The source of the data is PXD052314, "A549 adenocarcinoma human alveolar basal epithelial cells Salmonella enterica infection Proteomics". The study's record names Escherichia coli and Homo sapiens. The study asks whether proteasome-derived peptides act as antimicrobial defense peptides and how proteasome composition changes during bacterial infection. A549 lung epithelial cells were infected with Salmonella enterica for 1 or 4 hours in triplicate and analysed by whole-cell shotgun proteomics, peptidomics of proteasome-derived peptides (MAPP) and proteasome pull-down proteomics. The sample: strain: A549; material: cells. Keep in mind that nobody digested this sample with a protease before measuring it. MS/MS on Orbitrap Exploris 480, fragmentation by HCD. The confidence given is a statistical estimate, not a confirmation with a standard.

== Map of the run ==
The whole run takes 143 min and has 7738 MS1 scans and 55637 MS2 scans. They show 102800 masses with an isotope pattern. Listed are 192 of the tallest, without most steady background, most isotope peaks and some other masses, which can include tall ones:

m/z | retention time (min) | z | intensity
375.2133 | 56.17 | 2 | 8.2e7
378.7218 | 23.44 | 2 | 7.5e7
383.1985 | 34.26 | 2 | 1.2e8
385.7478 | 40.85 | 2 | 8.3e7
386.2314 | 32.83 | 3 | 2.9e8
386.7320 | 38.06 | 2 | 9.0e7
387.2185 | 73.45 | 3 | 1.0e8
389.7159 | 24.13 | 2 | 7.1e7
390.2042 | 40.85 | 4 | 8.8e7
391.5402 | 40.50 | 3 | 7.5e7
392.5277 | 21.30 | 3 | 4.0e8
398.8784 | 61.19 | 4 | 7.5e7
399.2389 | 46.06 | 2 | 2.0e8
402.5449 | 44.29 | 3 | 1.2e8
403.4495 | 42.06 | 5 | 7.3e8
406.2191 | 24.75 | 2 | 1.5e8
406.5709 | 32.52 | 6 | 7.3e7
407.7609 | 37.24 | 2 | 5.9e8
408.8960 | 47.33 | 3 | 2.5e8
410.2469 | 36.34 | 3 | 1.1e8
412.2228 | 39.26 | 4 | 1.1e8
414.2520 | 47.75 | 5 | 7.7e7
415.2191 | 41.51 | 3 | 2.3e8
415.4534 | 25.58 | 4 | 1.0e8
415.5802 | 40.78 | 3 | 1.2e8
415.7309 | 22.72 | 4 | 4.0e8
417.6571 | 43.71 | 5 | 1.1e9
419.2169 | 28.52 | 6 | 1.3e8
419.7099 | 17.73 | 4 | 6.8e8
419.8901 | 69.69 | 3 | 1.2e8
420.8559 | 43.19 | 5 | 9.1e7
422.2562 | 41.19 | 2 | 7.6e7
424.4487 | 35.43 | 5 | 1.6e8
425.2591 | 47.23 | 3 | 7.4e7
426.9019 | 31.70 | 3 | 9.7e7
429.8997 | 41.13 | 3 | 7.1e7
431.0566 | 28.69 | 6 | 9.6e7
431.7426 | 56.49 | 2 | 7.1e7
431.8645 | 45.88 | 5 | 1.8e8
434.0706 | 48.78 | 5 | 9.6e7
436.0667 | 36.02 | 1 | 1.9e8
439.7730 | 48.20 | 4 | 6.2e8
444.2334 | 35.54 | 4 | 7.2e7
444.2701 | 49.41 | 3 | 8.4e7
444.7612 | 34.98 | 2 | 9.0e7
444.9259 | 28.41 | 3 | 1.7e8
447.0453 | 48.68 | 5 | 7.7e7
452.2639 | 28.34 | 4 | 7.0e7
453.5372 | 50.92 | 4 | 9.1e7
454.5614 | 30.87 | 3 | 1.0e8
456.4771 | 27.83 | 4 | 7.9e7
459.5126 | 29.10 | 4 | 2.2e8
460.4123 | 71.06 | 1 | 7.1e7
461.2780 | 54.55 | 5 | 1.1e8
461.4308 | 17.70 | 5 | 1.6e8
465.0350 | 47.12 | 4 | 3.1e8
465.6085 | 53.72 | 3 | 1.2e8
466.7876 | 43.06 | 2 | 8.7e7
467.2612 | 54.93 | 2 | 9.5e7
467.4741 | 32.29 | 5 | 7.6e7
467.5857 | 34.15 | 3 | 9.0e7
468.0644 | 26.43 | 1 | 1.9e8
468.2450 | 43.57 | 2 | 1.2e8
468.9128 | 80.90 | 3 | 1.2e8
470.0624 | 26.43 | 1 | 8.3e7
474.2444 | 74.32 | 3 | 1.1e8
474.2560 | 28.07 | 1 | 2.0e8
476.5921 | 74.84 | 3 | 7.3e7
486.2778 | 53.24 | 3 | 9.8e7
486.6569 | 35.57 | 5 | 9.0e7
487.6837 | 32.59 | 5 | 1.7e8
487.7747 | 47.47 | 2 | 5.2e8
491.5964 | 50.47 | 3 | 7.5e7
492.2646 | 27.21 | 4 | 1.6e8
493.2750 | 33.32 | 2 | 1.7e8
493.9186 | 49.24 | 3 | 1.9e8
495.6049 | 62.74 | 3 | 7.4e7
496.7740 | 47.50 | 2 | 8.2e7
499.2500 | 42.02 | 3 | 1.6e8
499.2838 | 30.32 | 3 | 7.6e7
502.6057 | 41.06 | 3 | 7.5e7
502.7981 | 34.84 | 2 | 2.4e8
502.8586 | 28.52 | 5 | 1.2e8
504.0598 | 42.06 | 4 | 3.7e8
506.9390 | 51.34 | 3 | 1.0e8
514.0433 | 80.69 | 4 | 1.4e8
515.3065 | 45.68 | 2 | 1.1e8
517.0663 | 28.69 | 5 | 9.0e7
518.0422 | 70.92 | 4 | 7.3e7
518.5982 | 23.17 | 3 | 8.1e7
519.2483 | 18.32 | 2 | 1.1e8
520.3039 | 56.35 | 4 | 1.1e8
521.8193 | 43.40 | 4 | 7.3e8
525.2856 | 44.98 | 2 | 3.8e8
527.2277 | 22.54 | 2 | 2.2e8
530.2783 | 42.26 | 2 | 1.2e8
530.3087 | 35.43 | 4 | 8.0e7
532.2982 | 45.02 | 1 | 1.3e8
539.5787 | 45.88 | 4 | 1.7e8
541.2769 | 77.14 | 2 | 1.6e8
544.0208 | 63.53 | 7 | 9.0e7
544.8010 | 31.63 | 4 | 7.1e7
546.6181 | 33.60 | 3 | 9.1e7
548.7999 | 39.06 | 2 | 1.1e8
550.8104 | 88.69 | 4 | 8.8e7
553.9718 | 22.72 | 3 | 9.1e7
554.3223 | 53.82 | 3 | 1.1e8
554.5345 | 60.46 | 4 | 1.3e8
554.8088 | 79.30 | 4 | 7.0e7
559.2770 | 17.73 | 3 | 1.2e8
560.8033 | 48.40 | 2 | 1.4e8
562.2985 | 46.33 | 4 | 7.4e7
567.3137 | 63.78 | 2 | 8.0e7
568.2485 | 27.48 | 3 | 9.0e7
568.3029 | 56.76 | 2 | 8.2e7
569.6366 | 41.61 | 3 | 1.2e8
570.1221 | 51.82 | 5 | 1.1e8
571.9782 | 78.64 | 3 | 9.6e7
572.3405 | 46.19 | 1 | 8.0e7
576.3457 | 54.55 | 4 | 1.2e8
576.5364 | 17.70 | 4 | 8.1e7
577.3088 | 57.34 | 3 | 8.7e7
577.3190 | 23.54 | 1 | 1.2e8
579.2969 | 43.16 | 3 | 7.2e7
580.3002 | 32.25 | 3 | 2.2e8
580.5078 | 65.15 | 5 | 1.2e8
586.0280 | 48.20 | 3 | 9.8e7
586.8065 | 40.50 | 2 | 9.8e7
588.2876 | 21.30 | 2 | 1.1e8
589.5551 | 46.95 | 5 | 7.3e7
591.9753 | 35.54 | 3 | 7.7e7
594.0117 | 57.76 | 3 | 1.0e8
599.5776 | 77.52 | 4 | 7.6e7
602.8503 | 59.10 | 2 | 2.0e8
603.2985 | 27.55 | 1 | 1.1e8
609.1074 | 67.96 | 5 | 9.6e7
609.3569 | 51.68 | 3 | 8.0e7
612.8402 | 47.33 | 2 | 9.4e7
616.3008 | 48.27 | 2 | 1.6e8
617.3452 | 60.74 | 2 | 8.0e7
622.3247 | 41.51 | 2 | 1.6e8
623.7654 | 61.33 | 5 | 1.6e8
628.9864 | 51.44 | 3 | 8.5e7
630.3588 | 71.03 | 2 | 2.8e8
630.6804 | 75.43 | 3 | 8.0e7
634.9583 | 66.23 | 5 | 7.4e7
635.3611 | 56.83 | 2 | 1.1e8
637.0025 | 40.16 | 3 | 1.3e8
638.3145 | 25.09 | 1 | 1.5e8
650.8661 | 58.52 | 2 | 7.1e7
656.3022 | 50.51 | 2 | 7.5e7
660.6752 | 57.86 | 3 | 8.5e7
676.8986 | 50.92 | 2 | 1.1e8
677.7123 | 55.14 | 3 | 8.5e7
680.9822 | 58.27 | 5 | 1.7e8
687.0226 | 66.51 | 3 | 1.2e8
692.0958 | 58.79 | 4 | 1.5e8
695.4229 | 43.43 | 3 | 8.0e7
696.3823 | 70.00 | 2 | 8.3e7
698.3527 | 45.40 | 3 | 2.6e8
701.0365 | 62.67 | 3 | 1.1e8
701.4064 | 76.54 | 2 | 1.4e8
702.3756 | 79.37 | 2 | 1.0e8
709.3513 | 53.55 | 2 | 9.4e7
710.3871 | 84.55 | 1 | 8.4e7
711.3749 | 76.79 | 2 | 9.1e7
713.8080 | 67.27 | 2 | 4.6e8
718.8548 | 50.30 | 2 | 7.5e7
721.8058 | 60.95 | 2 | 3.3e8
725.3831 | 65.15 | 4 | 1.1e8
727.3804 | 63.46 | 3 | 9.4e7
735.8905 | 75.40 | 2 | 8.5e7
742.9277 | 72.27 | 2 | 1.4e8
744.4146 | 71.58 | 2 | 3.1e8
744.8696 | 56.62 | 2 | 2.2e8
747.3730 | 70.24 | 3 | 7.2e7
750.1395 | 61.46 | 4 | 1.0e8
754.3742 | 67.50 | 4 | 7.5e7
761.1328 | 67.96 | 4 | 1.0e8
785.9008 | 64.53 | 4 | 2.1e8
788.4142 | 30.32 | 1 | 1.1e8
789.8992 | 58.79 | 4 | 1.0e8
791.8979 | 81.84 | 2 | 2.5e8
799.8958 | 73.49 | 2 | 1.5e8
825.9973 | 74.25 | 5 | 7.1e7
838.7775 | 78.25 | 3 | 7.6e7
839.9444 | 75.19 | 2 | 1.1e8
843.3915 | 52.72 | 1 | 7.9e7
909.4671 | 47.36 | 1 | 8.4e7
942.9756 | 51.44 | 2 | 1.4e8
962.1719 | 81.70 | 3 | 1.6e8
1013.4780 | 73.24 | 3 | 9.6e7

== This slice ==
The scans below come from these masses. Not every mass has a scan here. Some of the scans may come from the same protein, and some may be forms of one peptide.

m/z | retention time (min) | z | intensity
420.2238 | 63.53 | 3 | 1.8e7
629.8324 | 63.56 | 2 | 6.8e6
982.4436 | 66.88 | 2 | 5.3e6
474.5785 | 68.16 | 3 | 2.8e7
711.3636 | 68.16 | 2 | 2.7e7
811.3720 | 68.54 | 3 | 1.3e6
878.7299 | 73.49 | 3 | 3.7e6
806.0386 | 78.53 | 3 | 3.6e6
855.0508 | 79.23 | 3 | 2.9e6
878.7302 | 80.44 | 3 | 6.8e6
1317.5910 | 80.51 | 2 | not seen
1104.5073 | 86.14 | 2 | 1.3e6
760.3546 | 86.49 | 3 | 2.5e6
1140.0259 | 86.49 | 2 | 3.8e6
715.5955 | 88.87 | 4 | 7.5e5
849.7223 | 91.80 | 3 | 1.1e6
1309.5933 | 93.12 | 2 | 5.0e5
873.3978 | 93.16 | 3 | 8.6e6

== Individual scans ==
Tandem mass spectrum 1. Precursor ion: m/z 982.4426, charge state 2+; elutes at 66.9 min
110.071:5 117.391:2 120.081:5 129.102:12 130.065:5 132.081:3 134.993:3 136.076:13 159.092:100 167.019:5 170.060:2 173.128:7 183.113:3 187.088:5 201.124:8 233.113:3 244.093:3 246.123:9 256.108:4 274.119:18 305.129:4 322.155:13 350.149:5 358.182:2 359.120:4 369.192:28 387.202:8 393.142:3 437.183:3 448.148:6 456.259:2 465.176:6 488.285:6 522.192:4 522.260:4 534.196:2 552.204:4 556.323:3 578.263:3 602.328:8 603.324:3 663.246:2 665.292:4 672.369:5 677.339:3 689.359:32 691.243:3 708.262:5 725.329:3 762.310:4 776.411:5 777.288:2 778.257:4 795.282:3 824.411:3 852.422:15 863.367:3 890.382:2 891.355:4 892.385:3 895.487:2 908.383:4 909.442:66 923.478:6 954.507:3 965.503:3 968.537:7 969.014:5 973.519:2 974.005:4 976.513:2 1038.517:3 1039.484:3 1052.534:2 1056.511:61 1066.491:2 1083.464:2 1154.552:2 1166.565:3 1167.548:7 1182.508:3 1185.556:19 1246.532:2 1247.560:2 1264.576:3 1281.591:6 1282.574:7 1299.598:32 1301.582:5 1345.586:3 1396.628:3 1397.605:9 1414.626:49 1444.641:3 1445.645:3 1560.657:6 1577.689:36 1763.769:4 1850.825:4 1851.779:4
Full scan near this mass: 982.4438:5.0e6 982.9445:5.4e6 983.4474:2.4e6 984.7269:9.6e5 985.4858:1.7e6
ID: ISWYDNEFGYSNRVVD
Confidence: 99%
From: Glyceraldehyde-3-phosphate dehydrogenase (GAPDH, P04406)
Peak annotations: F immonium = 120.081, Y immonium = 136.076, W immonium = 159.092, a2 = 173.128, b2-H2O = 183.113, b2 = 201.124, y2 = 233.113, int. NE = 244.093, int. SW-CO = 246.123, int. SW-H2O = 256.108, int. SW = 274.119, int. WY-CO = 322.155, int. WY = 350.149, int. SNR = 358.182, int. DNE = 359.120, b3-H2O = 369.192, b3 = 387.202, int. YDN = 393.142, int. SWY = 437.183, int. WYD = 465.176, y4 = 488.285, y5 = 602.328, b5 = 665.292, y6 = 689.359, b6-NH3 = 762.310, y7 = 852.422, b7-NH3 = 891.355, b7 = 908.383, y8 = 909.442, y9-NH3 = 1039.484, y9 = 1056.511, y10-H2O = 1167.548, y10 = 1185.556, y11-H2O = 1281.591, y11-NH3 = 1282.574, y11 = 1299.598, y12-NH3 = 1397.605, y12 = 1414.626, y13-NH3 = 1560.657, y13 = 1577.689, y14 = 1763.769

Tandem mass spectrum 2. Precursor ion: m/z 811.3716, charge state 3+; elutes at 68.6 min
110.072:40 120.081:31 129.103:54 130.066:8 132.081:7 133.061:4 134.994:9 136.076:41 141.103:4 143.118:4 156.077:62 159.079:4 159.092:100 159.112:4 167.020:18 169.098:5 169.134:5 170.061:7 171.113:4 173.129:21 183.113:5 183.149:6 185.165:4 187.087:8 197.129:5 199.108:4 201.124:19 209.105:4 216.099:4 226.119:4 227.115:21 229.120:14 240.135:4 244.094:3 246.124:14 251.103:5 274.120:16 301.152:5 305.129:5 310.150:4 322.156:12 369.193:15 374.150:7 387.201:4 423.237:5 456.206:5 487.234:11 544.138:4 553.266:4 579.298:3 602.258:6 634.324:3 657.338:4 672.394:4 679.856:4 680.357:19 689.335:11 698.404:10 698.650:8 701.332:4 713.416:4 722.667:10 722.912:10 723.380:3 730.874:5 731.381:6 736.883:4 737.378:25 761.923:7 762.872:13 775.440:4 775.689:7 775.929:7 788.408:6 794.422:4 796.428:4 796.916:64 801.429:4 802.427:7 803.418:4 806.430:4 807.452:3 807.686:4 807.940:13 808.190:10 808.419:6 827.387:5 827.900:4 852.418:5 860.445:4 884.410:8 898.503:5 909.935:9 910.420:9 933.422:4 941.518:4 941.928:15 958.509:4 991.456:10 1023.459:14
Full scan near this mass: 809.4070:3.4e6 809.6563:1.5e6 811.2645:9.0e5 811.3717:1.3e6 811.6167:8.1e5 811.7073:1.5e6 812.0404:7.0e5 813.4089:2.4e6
Relative to scan 1, this peptide measures about 468.22 Da heavier. The peaks in common include scan 1's b2 and b3. Shifted by that mass: scan 1's y2 to 701.332 (y6 here).
ID: ISWYDNEFGYSNRVVDLM(ox)AH
Confidence: 99%
From: Glyceraldehyde-3-phosphate dehydrogenase (GAPDH, P04406)
Peak annotations: H immonium = 110.072, F immonium = 120.081, Y immonium = 136.076, y1 = 156.077, W immonium = 159.092, a2 = 173.129, b2-H2O = 183.113, b2 = 201.124, y2-H2O = 209.105, int. NE-CO = 216.099, y2 = 227.115, int. DL = 229.120, int. NE = 244.094, int. SW-CO = 246.124, int. YS = 251.103, int. SW = 274.120, y3-CH4SO = 310.150, b3-H2O = 369.193, y3 = 374.150, b3 = 387.201, y4-CH4SO = 423.237, y4 = 487.234, y10 2+ = 579.298, y5 = 602.258, y12-CH4SO 2+ = 657.338, y12 2+ = 689.335, y6 = 701.332, y13-CH4SO 2+ = 730.874, y13-CH4SO 2+ iso1 = 731.381, y13 2+ = 762.872, y14 2+ = 827.387, y15-CH4SO 2+ = 852.418, y15 2+ = 884.410, y16-NH3 2+ = 933.422, y16 2+ = 941.928, y17-CH4SO 2+ = 991.456, y17 2+ = 1023.459

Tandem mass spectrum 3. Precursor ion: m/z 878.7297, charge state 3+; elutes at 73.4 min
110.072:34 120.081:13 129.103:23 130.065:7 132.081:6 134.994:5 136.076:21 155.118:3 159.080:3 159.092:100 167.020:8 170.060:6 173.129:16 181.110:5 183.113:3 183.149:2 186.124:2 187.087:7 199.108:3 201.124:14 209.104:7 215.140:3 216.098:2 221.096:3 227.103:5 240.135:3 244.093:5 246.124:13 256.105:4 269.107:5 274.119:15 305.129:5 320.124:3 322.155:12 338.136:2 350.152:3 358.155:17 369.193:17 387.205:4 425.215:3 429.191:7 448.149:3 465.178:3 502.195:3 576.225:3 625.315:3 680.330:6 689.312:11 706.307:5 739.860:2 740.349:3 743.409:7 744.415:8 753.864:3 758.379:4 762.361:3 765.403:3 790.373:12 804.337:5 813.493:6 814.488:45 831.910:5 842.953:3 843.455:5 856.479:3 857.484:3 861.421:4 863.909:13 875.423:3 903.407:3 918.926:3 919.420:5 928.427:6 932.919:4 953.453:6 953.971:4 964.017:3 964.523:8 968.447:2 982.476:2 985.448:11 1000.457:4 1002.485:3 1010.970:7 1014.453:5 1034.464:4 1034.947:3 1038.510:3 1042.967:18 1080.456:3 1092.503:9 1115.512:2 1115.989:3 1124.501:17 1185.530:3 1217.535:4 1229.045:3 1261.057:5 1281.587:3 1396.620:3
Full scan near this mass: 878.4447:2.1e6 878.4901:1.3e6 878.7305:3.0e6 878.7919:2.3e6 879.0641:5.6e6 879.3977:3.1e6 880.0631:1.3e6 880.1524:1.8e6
Relative to scan 2, the neutral mass is about 202.07 Da heavier. Recurring here: scan 2's b2 and b3. Moved by the same mass: scan 2's y1 to 358.155 (y3 here), y2 to 429.191 (y4 here), y3 to 576.225 (y5 here), y4 to 689.312 (y6 here), y5 to 804.337 (y7 here).
ID: ISWYDNEFGYSNRVVDLM(ox)AHMA
Confidence: 99%
From: Glyceraldehyde-3-phosphate dehydrogenase (GAPDH, P04406)
Peak annotations: H immonium = 110.072, F immonium = 120.081, Y immonium = 136.076, W immonium = 159.092, a2 = 173.129, int. AH-CO = 181.110, b2-H2O = 183.113, b2 = 201.124, int. AH = 209.104, int. NE-CO = 216.098, y2 = 221.096, int. NE = 244.093, int. SW-CO = 246.124, int. HM = 269.107, int. SW = 274.119, int. WY-CO = 322.155, int. WY = 350.152, y3 = 358.155, b3-H2O = 369.193, b3 = 387.205, y4 = 429.191, int. WYD = 465.178, y5 = 576.225, y6-CH4SO = 625.315, y12 2+ = 680.330, y6 = 689.312, y14-CH4SO 2+ = 758.379, y14 2+ = 790.373, y7 = 804.337, y15-CH4SO 2+ = 831.910, y15 2+ = 863.909, y8 = 903.407, y16-H2O 2+ = 919.420, y16 2+ = 928.427, y17-CH4SO 2+ = 953.453, y17 2+ = 985.448, y9 = 1002.485, y18-CH4SO 2+ = 1010.970, y18-NH3 2+ = 1034.464, y18 2+ = 1042.967, y19-CH4SO 2+ = 1092.503, y19-NH3 2+ = 1115.989, y19 2+ = 1124.501, y20-CH4SO 2+ = 1185.530, y20 2+ = 1217.535, y21-CH4SO 2+ = 1229.045, y21 2+ = 1261.057

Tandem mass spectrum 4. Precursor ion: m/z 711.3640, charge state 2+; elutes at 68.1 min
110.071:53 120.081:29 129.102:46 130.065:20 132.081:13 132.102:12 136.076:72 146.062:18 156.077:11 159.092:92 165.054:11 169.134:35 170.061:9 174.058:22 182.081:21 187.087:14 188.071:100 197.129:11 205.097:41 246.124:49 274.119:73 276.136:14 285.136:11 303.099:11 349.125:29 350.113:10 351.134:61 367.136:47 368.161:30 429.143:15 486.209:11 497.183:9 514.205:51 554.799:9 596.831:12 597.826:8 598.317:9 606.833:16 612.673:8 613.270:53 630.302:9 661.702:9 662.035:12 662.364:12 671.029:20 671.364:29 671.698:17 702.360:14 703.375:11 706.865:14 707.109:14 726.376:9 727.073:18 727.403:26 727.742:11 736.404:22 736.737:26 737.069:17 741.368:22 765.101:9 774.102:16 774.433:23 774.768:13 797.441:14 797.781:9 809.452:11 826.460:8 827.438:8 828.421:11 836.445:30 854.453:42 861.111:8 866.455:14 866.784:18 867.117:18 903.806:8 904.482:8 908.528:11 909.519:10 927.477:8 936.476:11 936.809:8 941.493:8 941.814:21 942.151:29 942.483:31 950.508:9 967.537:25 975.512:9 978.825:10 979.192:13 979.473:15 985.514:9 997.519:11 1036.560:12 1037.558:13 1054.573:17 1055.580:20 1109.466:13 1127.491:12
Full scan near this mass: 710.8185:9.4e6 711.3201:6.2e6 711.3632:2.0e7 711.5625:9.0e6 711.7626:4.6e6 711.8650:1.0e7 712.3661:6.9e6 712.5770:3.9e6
ID: NDHFVKLISWY
Confidence: 99%
From: Glyceraldehyde-3-phosphate dehydrogenase (GAPDH, P04406)
Peak annotations: H immonium = 110.071, F immonium = 120.081, Y immonium = 136.076, W immonium = 159.092, y1 = 182.081, b3-H2O = 349.125, b3-NH3 = 350.113, b3 = 367.136, y2 = 368.161, a4 = 486.209, b4-NH3 = 497.183, b4 = 514.205, y9 2+ = 596.831, b5 = 613.270, parent-H2O 2+ = 702.360, b6 = 741.368, y6 = 809.452, a7 = 826.460, b7-H2O = 836.445, b7 = 854.453, y7 = 908.528, b8-NH3 = 950.508, b8 = 967.537, b9-H2O = 1036.560, b9-H2O iso1 = 1037.558, b9 = 1054.573, b9 iso1 = 1055.580

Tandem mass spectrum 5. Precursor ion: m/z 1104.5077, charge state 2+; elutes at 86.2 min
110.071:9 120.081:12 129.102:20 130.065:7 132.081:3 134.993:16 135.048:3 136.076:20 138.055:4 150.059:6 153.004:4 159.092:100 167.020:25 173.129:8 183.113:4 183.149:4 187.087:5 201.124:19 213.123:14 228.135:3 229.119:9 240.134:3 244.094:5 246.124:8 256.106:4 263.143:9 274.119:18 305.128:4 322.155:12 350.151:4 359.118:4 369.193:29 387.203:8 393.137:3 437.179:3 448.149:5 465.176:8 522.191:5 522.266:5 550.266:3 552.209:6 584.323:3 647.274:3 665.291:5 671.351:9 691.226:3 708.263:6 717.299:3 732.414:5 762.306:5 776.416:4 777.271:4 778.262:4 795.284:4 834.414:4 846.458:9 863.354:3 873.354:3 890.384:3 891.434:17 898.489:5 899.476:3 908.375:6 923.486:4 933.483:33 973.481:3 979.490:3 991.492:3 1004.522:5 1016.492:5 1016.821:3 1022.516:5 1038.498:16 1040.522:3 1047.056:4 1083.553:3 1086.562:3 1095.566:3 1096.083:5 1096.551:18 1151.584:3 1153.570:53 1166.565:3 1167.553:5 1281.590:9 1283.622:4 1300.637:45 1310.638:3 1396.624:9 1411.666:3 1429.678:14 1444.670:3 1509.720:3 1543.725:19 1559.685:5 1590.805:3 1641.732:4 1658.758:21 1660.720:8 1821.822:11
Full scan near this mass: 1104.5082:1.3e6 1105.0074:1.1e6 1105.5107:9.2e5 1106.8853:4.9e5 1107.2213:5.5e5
Compared with scan 1, the neutral mass is about 244.13 Da heavier. Recurring here: scan 1's b2, b3, b5 and b7. Shifted by that mass: scan 1's y4 to 732.414 (y6 here), y5 to 846.458 (y7 here), y6 to 933.483 (y8 here), y7 to 1096.551 (y9 here), y8 to 1153.570 (y10 here).
ID: ISWYDNEFGYSNRVVDLM
Confidence: 99%
From: Glyceraldehyde-3-phosphate dehydrogenase (GAPDH, P04406)
Peak annotations: F immonium = 120.081, Y immonium = 136.076, y1 = 150.059, W immonium = 159.092, a2 = 173.129, b2-H2O = 183.113, b2 = 201.124, int. DL = 229.119, int. NE = 244.094, int. SW-CO = 246.124, int. SW-H2O = 256.106, y2 = 263.143, int. SW = 274.119, int. WY-CO = 322.155, int. WY = 350.151, int. DNE = 359.118, b3-H2O = 369.193, b3 = 387.203, int. SWY = 437.179, int. WYD = 465.176, b4 = 550.266, int. SWYD = 552.209, b5 = 665.291, y6 = 732.414, b6-NH3 = 762.306, y7 = 846.458, b7 = 908.375, y8 = 933.483, y9 = 1096.551, y10 = 1153.570, y11-NH3 = 1283.622, y11 = 1300.637, y12-H2O = 1411.666, y12 = 1429.678, y13 = 1543.725, y14-NH3 = 1641.732, y14 = 1658.758, y15 = 1821.822

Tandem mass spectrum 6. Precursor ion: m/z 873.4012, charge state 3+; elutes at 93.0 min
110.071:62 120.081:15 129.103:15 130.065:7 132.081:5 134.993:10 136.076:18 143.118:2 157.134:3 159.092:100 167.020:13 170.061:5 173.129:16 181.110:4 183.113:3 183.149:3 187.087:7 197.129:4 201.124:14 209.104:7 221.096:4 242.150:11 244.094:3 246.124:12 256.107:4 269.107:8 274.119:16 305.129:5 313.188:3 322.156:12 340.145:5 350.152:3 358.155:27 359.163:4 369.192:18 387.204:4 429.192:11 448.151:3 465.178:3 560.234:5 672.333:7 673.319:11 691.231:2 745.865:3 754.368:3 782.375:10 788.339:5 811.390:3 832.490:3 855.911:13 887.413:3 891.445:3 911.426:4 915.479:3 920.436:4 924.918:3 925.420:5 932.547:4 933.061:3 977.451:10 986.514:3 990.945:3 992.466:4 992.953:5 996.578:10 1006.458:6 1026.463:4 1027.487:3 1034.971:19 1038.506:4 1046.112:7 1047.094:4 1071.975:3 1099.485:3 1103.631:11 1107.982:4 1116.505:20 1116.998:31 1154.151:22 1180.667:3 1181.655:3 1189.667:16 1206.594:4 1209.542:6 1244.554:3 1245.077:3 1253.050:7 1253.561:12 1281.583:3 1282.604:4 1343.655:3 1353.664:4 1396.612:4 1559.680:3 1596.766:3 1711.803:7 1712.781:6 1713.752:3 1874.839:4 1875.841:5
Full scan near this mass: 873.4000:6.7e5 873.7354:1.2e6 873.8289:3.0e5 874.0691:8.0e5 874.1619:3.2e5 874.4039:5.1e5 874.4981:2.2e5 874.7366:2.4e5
Against scan 3, this peptide measures about 15.99 Da lighter. Recurring here: that scan's b2, b3, y2, y3 and y4. Shifted by that mass, divided by the ion's charge: that scan's y5 to 560.234, y6 to 673.319, y7 to 788.339, y8 to 887.413, y12 2+ to 672.333.
ID: ISWYDNEFGYSNRVVDLMAHMA
Confidence: 99%
From: Glyceraldehyde-3-phosphate dehydrogenase (GAPDH, P04406)
Peak annotations: H immonium = 110.071, F immonium = 120.081, Y immonium = 136.076, W immonium = 159.092, a2 = 173.129, int. AH-CO = 181.110, b2-H2O = 183.113, b2 = 201.124, int. AH = 209.104, y2 = 221.096, int. NE = 244.094, int. SW-CO = 246.124, int. SW-H2O = 256.107, int. HM = 269.107, int. SW = 274.119, int. WY-CO = 322.156, y3-H2O = 340.145, int. WY = 350.152, y3 = 358.155, b3-H2O = 369.192, b3 = 387.204, y4 = 429.192, int. WYD = 465.178, y5 = 560.234, y12 2+ = 672.333, y6 = 673.319, y14 2+ = 782.375, y7 = 788.339, y15 2+ = 855.911, y8 = 887.413, y16-H2O 2+ = 911.426, y16 2+ = 920.436, y17 2+ = 977.451, y18-NH3 2+ = 1026.463, y18 2+ = 1034.971, y19-NH3 2+ = 1107.982, y19 2+ = 1116.505, y19 2+ iso1 = 1116.998, y20 2+ = 1209.542, y21-NH3 2+ = 1244.554, y21 2+ = 1253.050, y21 2+ iso1 = 1253.561, y12 = 1343.655, b14-H2O = 1713.752

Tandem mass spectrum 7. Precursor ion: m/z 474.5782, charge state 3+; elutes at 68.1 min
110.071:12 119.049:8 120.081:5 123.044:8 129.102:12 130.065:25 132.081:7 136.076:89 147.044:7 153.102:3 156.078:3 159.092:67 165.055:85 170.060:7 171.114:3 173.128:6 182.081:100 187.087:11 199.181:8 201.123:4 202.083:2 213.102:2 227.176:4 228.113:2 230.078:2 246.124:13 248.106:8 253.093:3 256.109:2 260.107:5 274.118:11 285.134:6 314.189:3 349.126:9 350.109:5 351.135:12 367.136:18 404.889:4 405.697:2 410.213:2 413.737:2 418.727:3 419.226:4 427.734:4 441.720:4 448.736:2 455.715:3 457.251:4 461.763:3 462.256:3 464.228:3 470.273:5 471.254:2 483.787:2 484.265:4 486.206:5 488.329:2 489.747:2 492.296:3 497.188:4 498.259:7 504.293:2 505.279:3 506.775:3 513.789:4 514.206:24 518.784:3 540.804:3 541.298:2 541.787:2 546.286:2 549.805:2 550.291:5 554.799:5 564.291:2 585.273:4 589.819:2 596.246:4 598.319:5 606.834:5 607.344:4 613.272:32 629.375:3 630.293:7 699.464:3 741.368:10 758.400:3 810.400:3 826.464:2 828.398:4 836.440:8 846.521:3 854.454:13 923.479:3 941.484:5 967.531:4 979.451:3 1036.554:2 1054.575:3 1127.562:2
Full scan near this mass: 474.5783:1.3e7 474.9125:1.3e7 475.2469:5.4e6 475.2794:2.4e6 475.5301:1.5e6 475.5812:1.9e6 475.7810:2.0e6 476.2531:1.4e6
The same neutral mass as scan 4, at another charge and at about the same time. Recurring here: that scan's b3, b4, b5, b6, b7, b8, b9 and y1.
ID: NDHFVKLISWY
Confidence: 99%
From: Glyceraldehyde-3-phosphate dehydrogenase (GAPDH, P04406)
Peak annotations: H immonium = 110.071, F immonium = 120.081, Y immonium = 136.076, W immonium = 159.092, int. IS-CO = 173.128, y1 = 182.081, int. LI-CO = 199.181, int. IS = 201.123, a2 = 202.083, int. LI = 227.176, b2 = 230.078, int. SW-CO = 246.124, int. DH = 253.093, int. SW-H2O = 256.109, int. SW = 274.118, int. HF = 285.134, b3-H2O = 349.126, b3-NH3 = 350.109, b3 = 367.136, b7-H2O 2+ = 418.727, b7 2+ = 427.734, b8 2+ = 484.265, a4 = 486.206, b4 = 514.206, b9-H2O 2+ = 518.784, b5-NH3 = 596.246, b5 = 613.272, b6 = 741.368, b7-H2O = 836.440, b7 = 854.454, b8 = 967.531, b9-H2O = 1036.554, b9 = 1054.575

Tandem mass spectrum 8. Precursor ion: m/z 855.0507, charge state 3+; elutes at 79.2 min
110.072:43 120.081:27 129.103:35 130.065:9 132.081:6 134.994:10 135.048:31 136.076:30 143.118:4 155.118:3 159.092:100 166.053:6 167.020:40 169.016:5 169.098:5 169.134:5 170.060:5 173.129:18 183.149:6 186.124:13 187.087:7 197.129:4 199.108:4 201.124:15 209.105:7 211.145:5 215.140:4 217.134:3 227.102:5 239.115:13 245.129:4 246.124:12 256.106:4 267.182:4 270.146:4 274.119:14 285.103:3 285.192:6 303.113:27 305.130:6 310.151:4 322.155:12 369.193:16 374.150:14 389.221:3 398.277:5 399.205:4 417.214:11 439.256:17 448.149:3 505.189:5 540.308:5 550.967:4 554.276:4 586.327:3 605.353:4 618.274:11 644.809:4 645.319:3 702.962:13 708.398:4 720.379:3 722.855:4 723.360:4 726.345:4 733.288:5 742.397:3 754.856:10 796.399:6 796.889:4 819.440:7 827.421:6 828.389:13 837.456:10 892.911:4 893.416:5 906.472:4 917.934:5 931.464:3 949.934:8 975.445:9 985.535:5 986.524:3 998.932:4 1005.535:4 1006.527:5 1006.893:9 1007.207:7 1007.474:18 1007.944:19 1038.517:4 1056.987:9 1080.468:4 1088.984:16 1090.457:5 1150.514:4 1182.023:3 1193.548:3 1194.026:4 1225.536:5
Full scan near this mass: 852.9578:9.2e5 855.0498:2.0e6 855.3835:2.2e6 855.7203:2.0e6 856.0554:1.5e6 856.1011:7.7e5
Against scan 3, the neutral mass is about 71.04 Da lighter. Recurring here: scan 3's b2. Shifted by that mass, divided by the ion's charge: that scan's y5 to 505.189 (y4 here), y6 to 618.274 (y5 here), y12 2+ to 644.809 (y11 2+ here), y14 2+ to 754.856 (y13 2+ here), y15 2+ to 828.389 (y14 2+ here).
ID: ISWYDNEFGYSNRVVDLMAHM(ox)
Confidence: 99%
From: Glyceraldehyde-3-phosphate dehydrogenase (GAPDH, P04406)
Peak annotations: H immonium = 110.072, F immonium = 120.081, Y immonium = 136.076, W immonium = 159.092, y1 = 166.053, a2 = 173.129, b2 = 201.124, int. AH = 209.105, y2-CH4SO = 239.115, int. SW-CO = 246.124, int. SW-H2O = 256.106, int. SW = 274.119, y2-H2O = 285.103, y2 = 303.113, y3-CH4SO = 310.151, b3-H2O = 369.193, y3 = 374.150, y4 = 505.189, y5-CH4SO = 554.276, y5 = 618.274, y11 2+ = 644.809, y13-CH4SO 2+ = 722.855, y13-CH4SO 2+ iso1 = 723.360, y12 2+ = 726.345, y13 2+ = 754.856, y14 2+ = 828.389, y15 2+ = 892.911, y15 2+ iso1 = 893.416, y16-CH4SO 2+ = 917.934, y16 2+ = 949.934, y17-NH3 2+ = 998.932, y18-NH3 2+ = 1080.468, y18 2+ = 1088.984, y19 2+ = 1182.023, y20 2+ = 1225.536

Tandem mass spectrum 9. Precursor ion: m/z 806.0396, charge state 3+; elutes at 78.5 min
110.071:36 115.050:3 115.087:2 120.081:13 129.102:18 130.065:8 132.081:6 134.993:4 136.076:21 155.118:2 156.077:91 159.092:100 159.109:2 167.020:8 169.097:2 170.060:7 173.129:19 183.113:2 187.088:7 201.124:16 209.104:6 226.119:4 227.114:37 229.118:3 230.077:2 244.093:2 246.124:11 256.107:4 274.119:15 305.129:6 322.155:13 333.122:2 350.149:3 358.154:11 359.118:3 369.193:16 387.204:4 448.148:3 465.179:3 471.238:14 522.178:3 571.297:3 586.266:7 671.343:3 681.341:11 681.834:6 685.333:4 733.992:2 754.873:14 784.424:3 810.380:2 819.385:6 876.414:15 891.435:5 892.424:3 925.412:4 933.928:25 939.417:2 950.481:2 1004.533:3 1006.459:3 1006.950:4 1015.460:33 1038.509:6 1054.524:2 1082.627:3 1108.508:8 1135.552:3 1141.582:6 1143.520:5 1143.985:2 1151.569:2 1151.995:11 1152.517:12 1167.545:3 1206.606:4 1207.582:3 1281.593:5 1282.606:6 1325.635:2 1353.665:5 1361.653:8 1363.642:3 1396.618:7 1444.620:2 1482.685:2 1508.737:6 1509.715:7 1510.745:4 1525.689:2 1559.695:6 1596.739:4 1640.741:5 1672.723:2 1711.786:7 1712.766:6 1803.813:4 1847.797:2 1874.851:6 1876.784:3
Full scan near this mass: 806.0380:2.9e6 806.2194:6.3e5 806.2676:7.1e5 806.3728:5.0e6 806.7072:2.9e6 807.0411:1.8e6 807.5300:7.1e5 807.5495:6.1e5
Relative to scan 2, this peptide measures about 16.00 Da lighter. Recurring here: scan 2's b2, b3, y1 and y2. Moved by the same mass, divided by the ion's charge: that scan's y3 to 358.154, y4 to 471.238, y5 to 586.266, y6 to 685.333, y10 2+ to 571.297.
ID: ISWYDNEFGYSNRVVDLMAH
Confidence: 99%
From: Glyceraldehyde-3-phosphate dehydrogenase (GAPDH, P04406)
Peak annotations: H immonium = 110.071, F immonium = 120.081, Y immonium = 136.076, y1 = 156.077, W immonium = 159.092, a2 = 173.129, b2-H2O = 183.113, b2 = 201.124, y2-H2O = 209.104, y2 = 227.114, int. DL = 229.118, int. DN = 230.077, int. NE = 244.093, int. SW-CO = 246.124, int. SW-H2O = 256.107, int. SW = 274.119, int. WY-CO = 322.155, int. WY = 350.149, y3 = 358.154, int. DNE = 359.118, b3-H2O = 369.193, b3 = 387.204, int. WYD = 465.179, y4 = 471.238, y10 2+ = 571.297, y5 = 586.266, y12 2+ = 681.341, y6 = 685.333, y13 2+ = 754.873, y14-H2O 2+ = 810.380, y14 2+ = 819.385, y15 2+ = 876.414, y16-NH3 2+ = 925.412, y16 2+ = 933.928, y17-H2O 2+ = 1006.459, y17-NH3 2+ = 1006.950, y17 2+ = 1015.460, y18 2+ = 1108.508, y10 = 1141.582, y19-NH3 2+ = 1143.520, y12 = 1361.653, y13 = 1508.737

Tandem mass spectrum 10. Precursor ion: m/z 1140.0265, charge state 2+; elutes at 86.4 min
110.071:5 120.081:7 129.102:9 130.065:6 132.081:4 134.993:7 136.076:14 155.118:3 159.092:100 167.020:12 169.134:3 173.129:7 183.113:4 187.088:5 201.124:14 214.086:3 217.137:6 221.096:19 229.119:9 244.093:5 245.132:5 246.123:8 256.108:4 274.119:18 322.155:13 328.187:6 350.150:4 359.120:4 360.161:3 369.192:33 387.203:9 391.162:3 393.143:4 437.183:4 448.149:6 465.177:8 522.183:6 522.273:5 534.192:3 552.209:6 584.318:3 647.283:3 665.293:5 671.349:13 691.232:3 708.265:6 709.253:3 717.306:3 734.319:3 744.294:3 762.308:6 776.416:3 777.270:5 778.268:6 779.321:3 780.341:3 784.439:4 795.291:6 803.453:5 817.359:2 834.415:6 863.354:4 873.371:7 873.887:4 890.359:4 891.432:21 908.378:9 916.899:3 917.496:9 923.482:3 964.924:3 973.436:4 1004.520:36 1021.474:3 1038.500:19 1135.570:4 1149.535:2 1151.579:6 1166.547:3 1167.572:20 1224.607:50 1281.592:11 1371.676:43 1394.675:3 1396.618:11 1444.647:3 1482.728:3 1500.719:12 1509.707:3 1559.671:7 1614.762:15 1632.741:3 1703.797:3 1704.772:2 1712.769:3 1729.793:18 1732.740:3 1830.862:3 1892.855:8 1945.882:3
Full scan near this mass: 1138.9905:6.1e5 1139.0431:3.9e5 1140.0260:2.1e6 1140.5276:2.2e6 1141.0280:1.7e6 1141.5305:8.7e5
Against scan 5, this peptide measures about 71.04 Da heavier. The peaks in common include that scan's b2, b3, b5 and b7. Shifted by that mass: that scan's y1 to 221.096 (y2 here), y6 to 803.453 (y7 here), y7 to 917.496 (y8 here), y8 to 1004.520 (y9 here), y9 to 1167.572 (y10 here).
ID: ISWYDNEFGYSNRVVDLMA
Confidence: 99%
From: Glyceraldehyde-3-phosphate dehydrogenase (GAPDH, P04406)
Peak annotations: F immonium = 120.081, Y immonium = 136.076, W immonium = 159.092, a2 = 173.129, b2-H2O = 183.113, b2 = 201.124, int. LM-CO = 217.137, y2 = 221.096, int. DL = 229.119, int. NE = 244.093, int. LM = 245.132, int. SW-CO = 246.123, int. SW-H2O = 256.108, int. SW = 274.119, int. WY-CO = 322.155, int. VDL = 328.187, int. WY = 350.150, int. DNE = 359.120, int. DLM = 360.161, b3-H2O = 369.192, b3 = 387.203, int. NEF = 391.162, int. YDN = 393.143, int. SWY = 437.183, int. WYD = 465.177, int. YDNE = 522.183, int. SWYD = 552.209, b5-H2O = 647.283, b5 = 665.293, b6-NH3 = 762.308, y7 = 803.453, b7-H2O = 890.359, b7 = 908.378, y8 = 917.496, b16-NH3 2+ = 964.924, b16 2+ = 973.436, y9 = 1004.520, b17-NH3 2+ = 1021.474, y10 = 1167.572, y11 = 1224.607, y12 = 1371.676, y13 = 1500.719, y14 = 1614.762, y15-NH3 = 1712.769, y15 = 1729.793, b15 = 1830.862, y16 = 1892.855, b16 = 1945.882

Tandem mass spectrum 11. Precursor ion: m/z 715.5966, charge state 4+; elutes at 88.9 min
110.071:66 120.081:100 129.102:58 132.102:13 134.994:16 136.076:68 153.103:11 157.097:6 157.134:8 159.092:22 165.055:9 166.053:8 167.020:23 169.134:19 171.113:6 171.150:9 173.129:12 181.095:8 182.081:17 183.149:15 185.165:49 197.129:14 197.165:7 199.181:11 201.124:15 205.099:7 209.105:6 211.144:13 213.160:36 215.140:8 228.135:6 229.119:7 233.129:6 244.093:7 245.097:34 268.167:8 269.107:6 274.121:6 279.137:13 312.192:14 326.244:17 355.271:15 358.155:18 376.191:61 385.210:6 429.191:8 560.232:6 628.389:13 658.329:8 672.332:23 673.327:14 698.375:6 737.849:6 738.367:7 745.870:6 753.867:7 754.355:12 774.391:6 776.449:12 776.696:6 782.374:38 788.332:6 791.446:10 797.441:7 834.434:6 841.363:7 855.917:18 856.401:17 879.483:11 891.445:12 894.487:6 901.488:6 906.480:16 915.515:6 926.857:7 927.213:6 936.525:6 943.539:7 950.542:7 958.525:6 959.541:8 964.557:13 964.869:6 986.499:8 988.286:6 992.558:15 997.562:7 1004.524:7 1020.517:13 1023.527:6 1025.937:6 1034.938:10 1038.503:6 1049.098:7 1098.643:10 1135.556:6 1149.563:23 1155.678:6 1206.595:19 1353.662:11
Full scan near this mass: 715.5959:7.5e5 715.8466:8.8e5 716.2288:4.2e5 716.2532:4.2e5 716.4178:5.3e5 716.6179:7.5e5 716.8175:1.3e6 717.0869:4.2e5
Relative to scan 6, the neutral mass is about 241.18 Da heavier. The peaks in common include that scan's y3, y4, y5, y6, y7, y12 2+, y14 2+ and y15 2+. Shifted by that mass: scan 6's b3 to 628.389 (b5 here).
ID: KLISWYDNEFGYSNRVVDLMAHMA
Confidence: 99%
From: Glyceraldehyde-3-phosphate dehydrogenase (GAPDH, P04406)
Peak annotations: H immonium = 110.071, F immonium = 120.081, Y immonium = 136.076, W immonium = 159.092, b3-H2O 2+ = 169.134, b3 = 355.271, y3 = 358.155, y4 = 429.191, y5 = 560.232, b5 = 628.389, b16 3+ = 658.329, y12 2+ = 672.332, y6 = 673.327, y13 2+ = 753.867, y14 2+ = 782.374, y7 = 788.332, b6 = 791.446, y15 2+ = 855.917, b7 = 906.480, y9 = 986.499, b8 = 1020.517, b9 = 1149.563, b11 = 1353.662

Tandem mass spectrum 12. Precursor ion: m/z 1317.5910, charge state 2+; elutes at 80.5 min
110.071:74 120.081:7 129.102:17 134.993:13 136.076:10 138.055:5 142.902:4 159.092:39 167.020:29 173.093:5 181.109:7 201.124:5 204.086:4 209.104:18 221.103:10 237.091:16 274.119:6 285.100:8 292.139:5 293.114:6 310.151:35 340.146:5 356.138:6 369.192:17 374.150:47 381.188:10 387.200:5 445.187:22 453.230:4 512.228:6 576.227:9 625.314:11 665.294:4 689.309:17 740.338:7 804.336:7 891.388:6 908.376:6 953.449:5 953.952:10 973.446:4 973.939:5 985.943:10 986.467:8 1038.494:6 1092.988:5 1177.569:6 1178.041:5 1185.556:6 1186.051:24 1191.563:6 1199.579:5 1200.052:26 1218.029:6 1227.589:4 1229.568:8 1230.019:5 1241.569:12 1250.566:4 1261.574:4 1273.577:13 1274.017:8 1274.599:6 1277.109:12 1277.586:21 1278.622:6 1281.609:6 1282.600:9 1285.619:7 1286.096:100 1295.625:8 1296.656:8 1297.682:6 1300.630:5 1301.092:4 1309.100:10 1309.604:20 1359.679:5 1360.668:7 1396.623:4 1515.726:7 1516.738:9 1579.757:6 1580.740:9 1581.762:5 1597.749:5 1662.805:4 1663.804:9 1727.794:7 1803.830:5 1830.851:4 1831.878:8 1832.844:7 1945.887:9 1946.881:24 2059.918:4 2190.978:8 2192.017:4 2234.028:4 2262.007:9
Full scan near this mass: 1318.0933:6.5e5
Same neutral mass as scan 3, in a different charge state, but 7 min later. A modification may sit on another residue here, which would move the fragments between the two sites. Recurring here: that scan's b2, b3, y5, y6 and y7.
ID: ISWYDNEFGYSNRVVDLMAHM(ox)A
Confidence: 99%
From: Glyceraldehyde-3-phosphate dehydrogenase (GAPDH, P04406)
Peak annotations: H immonium = 110.071, F immonium = 120.081, Y immonium = 136.076, W immonium = 159.092, y2-CH4SO = 173.093, b2 = 201.124, y2 = 237.091, y3-CH4SO = 310.151, int. MAH = 340.146, y3-H2O = 356.138, b3-H2O = 369.192, y3 = 374.150, y4-CH4SO = 381.188, b3 = 387.200, y4 = 445.187, int. LMAH = 453.230, y5-CH4SO = 512.228, y5 = 576.227, y6-CH4SO = 625.314, b5 = 665.294, y6 = 689.309, y7-CH4SO = 740.338, y7 = 804.336, b7 = 908.376, b16 2+ = 973.446, parent-NH3 2+ = 1309.100, parent-NH3 2+ iso1 = 1309.604, y14 = 1579.757, y15-CH4SO = 1662.805, y15-CH4SO iso1 = 1663.804, b15 = 1830.851, b16 = 1945.887

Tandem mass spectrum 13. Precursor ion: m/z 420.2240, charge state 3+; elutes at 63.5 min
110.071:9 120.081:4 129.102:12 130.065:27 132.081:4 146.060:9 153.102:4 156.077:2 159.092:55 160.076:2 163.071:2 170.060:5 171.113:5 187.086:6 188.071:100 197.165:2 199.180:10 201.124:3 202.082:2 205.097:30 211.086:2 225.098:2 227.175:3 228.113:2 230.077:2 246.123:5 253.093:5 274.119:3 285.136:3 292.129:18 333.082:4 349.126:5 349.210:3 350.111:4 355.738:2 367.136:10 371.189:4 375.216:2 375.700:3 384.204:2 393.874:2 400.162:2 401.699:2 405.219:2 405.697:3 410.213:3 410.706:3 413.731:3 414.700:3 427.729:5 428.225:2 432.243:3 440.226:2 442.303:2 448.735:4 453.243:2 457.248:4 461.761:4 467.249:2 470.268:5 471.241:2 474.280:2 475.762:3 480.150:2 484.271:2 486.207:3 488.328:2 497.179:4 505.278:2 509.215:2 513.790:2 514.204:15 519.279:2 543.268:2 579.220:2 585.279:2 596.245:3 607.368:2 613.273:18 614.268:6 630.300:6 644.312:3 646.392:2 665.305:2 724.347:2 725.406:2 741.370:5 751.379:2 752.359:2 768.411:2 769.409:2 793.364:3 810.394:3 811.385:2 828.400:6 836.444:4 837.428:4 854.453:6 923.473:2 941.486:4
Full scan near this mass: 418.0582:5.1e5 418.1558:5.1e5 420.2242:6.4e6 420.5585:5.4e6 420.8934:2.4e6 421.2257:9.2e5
Compared with scan 7, this peptide measures about 163.06 Da lighter. The peaks in common include that scan's b2, b3, b4, b5, b6, b7, b7 2+ and b8 2+.
ID: NDHFVKLISW
Confidence: 99%
From: Glyceraldehyde-3-phosphate dehydrogenase (GAPDH, P04406)
Peak annotations: H immonium = 110.071, F immonium = 120.081, W immonium = 159.092, y1-H2O = 187.086, a2 = 202.082, y1 = 205.097, b2 = 230.077, y2-H2O = 274.119, y2 = 292.129, b3-H2O = 349.126, b3-NH3 = 350.111, b3 = 367.136, b6 2+ = 371.189, int. HFV = 384.204, int. DHF = 400.162, b7 2+ = 427.729, int. KLIS = 442.303, b8-NH3 2+ = 475.762, b8 2+ = 484.271, a4 = 486.207, b4-NH3 = 497.179, b4 = 514.204, b9-NH3 2+ = 519.279, a5 = 585.279, b5-NH3 = 596.245, b5 = 613.273, y5 = 646.392, b6-NH3 = 724.347, b6 = 741.370, b7-H2O = 836.444, b7-NH3 = 837.428, b7 = 854.453

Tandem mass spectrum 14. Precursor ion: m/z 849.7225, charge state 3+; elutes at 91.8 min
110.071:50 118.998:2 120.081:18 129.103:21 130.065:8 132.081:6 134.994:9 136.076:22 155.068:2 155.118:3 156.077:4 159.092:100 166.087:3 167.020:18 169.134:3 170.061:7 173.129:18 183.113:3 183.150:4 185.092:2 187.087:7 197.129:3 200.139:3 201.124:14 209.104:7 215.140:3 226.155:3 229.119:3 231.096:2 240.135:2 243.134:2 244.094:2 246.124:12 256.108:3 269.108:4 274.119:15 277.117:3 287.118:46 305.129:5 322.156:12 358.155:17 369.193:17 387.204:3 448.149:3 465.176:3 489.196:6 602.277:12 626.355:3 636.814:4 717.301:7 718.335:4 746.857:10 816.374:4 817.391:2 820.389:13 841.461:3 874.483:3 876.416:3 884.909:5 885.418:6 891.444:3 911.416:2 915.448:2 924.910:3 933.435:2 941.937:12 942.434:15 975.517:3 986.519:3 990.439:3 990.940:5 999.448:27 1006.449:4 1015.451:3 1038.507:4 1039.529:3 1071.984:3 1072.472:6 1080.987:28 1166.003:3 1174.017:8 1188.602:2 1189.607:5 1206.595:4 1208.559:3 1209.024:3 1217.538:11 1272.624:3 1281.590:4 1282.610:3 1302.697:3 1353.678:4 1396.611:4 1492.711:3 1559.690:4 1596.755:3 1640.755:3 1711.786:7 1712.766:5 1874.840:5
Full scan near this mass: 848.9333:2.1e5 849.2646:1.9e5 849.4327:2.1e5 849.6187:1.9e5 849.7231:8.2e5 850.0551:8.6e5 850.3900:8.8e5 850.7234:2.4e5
Relative to scan 8, the neutral mass is about 15.98 Da lighter. Shared peaks include scan 8's b2. Shifted by that mass, divided by the ion's charge: that scan's y4 to 489.196, y5 to 602.277, y11 2+ to 636.814, y12 2+ to 718.335, y13 2+ to 746.857.
ID: ISWYDNEFGYSNRVVDLMAHM
Confidence: 99%
From: Glyceraldehyde-3-phosphate dehydrogenase (GAPDH, P04406)
Peak annotations: H immonium = 110.071, F immonium = 120.081, Y immonium = 136.076, W immonium = 159.092, a2 = 173.129, b2-H2O = 183.113, b2 = 201.124, int. AH = 209.104, int. DL = 229.119, int. NE = 244.094, int. SW-CO = 246.124, int. SW-H2O = 256.108, y2-H2O = 269.108, int. SW = 274.119, int. EF = 277.117, y2 = 287.118, y3 = 358.155, b3-H2O = 369.193, b3 = 387.204, int. WYD = 465.176, y4 = 489.196, y5 = 602.277, y11 2+ = 636.814, y6 = 717.301, y12 2+ = 718.335, y13 2+ = 746.857, y7 = 816.374, y14 2+ = 820.389, y15 2+ = 884.909, y15 2+ iso1 = 885.418, y8 = 915.448, y16-NH3 2+ = 933.435, y16 2+ = 941.937, y16 2+ iso1 = 942.434, y17-H2O 2+ = 990.439, y17-NH3 2+ = 990.940, y17 2+ = 999.448, y18-H2O 2+ = 1071.984, y18-NH3 2+ = 1072.472, y18 2+ = 1080.987, y19 2+ = 1174.017, y20-NH3 2+ = 1209.024, y20 2+ = 1217.538, y11 = 1272.624, y13 = 1492.711

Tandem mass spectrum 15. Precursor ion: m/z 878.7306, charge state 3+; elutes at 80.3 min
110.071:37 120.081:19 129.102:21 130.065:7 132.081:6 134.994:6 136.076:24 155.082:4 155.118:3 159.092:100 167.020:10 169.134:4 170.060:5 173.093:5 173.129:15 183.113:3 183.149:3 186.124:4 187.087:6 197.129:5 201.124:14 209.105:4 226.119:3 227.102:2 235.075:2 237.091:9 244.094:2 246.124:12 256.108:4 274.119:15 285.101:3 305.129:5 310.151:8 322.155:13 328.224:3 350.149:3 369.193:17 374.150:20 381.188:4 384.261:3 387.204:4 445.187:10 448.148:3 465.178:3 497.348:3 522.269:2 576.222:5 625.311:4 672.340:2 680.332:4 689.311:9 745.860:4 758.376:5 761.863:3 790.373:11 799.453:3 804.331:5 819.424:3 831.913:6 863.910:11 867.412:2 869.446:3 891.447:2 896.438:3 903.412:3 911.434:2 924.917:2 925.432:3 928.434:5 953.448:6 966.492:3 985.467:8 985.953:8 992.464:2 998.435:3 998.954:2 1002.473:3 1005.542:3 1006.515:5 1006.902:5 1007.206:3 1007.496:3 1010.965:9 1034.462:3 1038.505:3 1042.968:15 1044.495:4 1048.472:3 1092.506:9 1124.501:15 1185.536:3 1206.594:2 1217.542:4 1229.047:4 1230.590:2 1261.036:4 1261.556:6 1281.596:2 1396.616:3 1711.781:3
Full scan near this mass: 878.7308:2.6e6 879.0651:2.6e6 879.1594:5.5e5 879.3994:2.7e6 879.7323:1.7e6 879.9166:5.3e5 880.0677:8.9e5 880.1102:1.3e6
The same neutral mass as scan 12, at another charge and at about the same time. Recurring here: scan 12's b2, b3, y2, y3, y4, y5, y6 and y7.
ID: ISWYDNEFGYSNRVVDLMAHM(ox)A
Confidence: 99%
From: Glyceraldehyde-3-phosphate dehydrogenase (GAPDH, P04406)
Peak annotations: H immonium = 110.071, F immonium = 120.081, Y immonium = 136.076, W immonium = 159.092, y2-CH4SO = 173.093, a2 = 173.129, b2-H2O = 183.113, b2 = 201.124, int. AH = 209.105, y2 = 237.091, int. NE = 244.094, int. SW-CO = 246.124, int. SW-H2O = 256.108, int. SW = 274.119, int. HM(ox) = 285.101, y3-CH4SO = 310.151, int. WY-CO = 322.155, int. WY = 350.149, b3-H2O = 369.193, y3 = 374.150, y4-CH4SO = 381.188, b3 = 387.204, y4 = 445.187, int. WYD = 465.178, y5 = 576.222, y6-CH4SO = 625.311, y12 2+ = 680.332, y6 = 689.311, y14-CH4SO 2+ = 758.376, y13 2+ = 761.863, y14 2+ = 790.373, y7 = 804.331, y15-CH4SO 2+ = 831.913, y15 2+ = 863.910, y8 = 903.412, y16 2+ = 928.434, y17-CH4SO 2+ = 953.448, y17 2+ = 985.467, y9 = 1002.473, y18-CH4SO 2+ = 1010.965, y18-NH3 2+ = 1034.462, y18 2+ = 1042.968, y19 2+ = 1124.501, y20-CH4SO 2+ = 1185.536, y20 2+ = 1217.542, y21-CH4SO 2+ = 1229.047, y21 2+ = 1261.036

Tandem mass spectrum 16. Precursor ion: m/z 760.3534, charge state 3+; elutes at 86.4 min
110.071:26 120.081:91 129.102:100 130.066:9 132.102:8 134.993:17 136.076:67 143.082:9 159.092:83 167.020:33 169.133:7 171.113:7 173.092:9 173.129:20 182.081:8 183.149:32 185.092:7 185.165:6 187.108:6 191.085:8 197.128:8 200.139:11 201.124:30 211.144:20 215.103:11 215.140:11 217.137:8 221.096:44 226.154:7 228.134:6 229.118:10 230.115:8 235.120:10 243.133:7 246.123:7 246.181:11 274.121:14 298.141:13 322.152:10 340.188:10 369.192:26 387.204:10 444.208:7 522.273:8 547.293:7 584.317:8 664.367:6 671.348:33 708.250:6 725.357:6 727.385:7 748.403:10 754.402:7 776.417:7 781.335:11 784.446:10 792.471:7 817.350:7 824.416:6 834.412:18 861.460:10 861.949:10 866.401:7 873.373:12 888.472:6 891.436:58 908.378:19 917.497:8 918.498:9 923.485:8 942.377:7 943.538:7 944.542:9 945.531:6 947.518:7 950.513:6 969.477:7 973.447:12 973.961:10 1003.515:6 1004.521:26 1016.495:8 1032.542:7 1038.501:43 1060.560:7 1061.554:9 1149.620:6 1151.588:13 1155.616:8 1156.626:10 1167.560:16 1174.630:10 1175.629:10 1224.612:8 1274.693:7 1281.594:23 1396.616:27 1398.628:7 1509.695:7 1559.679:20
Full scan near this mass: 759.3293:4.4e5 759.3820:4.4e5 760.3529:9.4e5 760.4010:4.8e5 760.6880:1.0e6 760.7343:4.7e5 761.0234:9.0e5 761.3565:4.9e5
The same neutral mass as scan 10, in a different charge state and at about the same time. Recurring here: scan 10's b2, b3, b7, b16 2+, y2, y8, y9 and y11.
ID: ISWYDNEFGYSNRVVDLMA
Confidence: 99%
From: Glyceraldehyde-3-phosphate dehydrogenase (GAPDH, P04406)
Peak annotations: F immonium = 120.081, Y immonium = 136.076, W immonium = 159.092, a2 = 173.129, b2 = 201.124, y2 = 221.096, b3-H2O = 369.192, b3 = 387.204, b14 2+ = 866.401, b7 = 908.378, y8 = 917.497, y8 iso1 = 918.498, b16 2+ = 973.447, y9 = 1004.521, y11 = 1224.612

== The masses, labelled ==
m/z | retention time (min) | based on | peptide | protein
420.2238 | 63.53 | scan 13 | NDHFVKLISW | GAPDH
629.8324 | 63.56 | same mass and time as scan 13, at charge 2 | NDHFVKLISW | GAPDH
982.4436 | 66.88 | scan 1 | ISWYDNEFGYSNRVVD | GAPDH
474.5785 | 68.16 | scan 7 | NDHFVKLISWY | GAPDH
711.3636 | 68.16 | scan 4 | NDHFVKLISWY | GAPDH
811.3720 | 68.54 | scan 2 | ISWYDNEFGYSNRVVDLM(ox)AH | GAPDH
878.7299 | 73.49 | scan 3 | ISWYDNEFGYSNRVVDLM(ox)AHMA | GAPDH
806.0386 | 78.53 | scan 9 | ISWYDNEFGYSNRVVDLMAH | GAPDH
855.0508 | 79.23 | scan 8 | ISWYDNEFGYSNRVVDLMAHM(ox) | GAPDH
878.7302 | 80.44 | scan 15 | ISWYDNEFGYSNRVVDLMAHM(ox)A | GAPDH
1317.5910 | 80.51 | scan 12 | ISWYDNEFGYSNRVVDLMAHM(ox)A | GAPDH
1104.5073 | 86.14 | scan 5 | ISWYDNEFGYSNRVVDLM | GAPDH
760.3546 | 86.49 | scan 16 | ISWYDNEFGYSNRVVDLMA | GAPDH
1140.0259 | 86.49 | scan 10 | ISWYDNEFGYSNRVVDLMA | GAPDH
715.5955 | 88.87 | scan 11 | KLISWYDNEFGYSNRVVDLMAHMA | GAPDH
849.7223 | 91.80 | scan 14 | ISWYDNEFGYSNRVVDLMAHM | GAPDH
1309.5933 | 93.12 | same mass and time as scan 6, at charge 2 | ISWYDNEFGYSNRVVDLMAHMA | GAPDH
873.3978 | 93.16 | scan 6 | ISWYDNEFGYSNRVVDLMAHMA | GAPDH

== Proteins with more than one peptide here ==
- Scans 1, 2, 3, 4, 5, 6, 7, 8, 9, 10, 11, 12, 13, 14, 15 and 16: 9 peptides of Glyceraldehyde-3-phosphate dehydrogenase (GAPDH, P04406). These scans cover residues 304-332 of its 335 residues.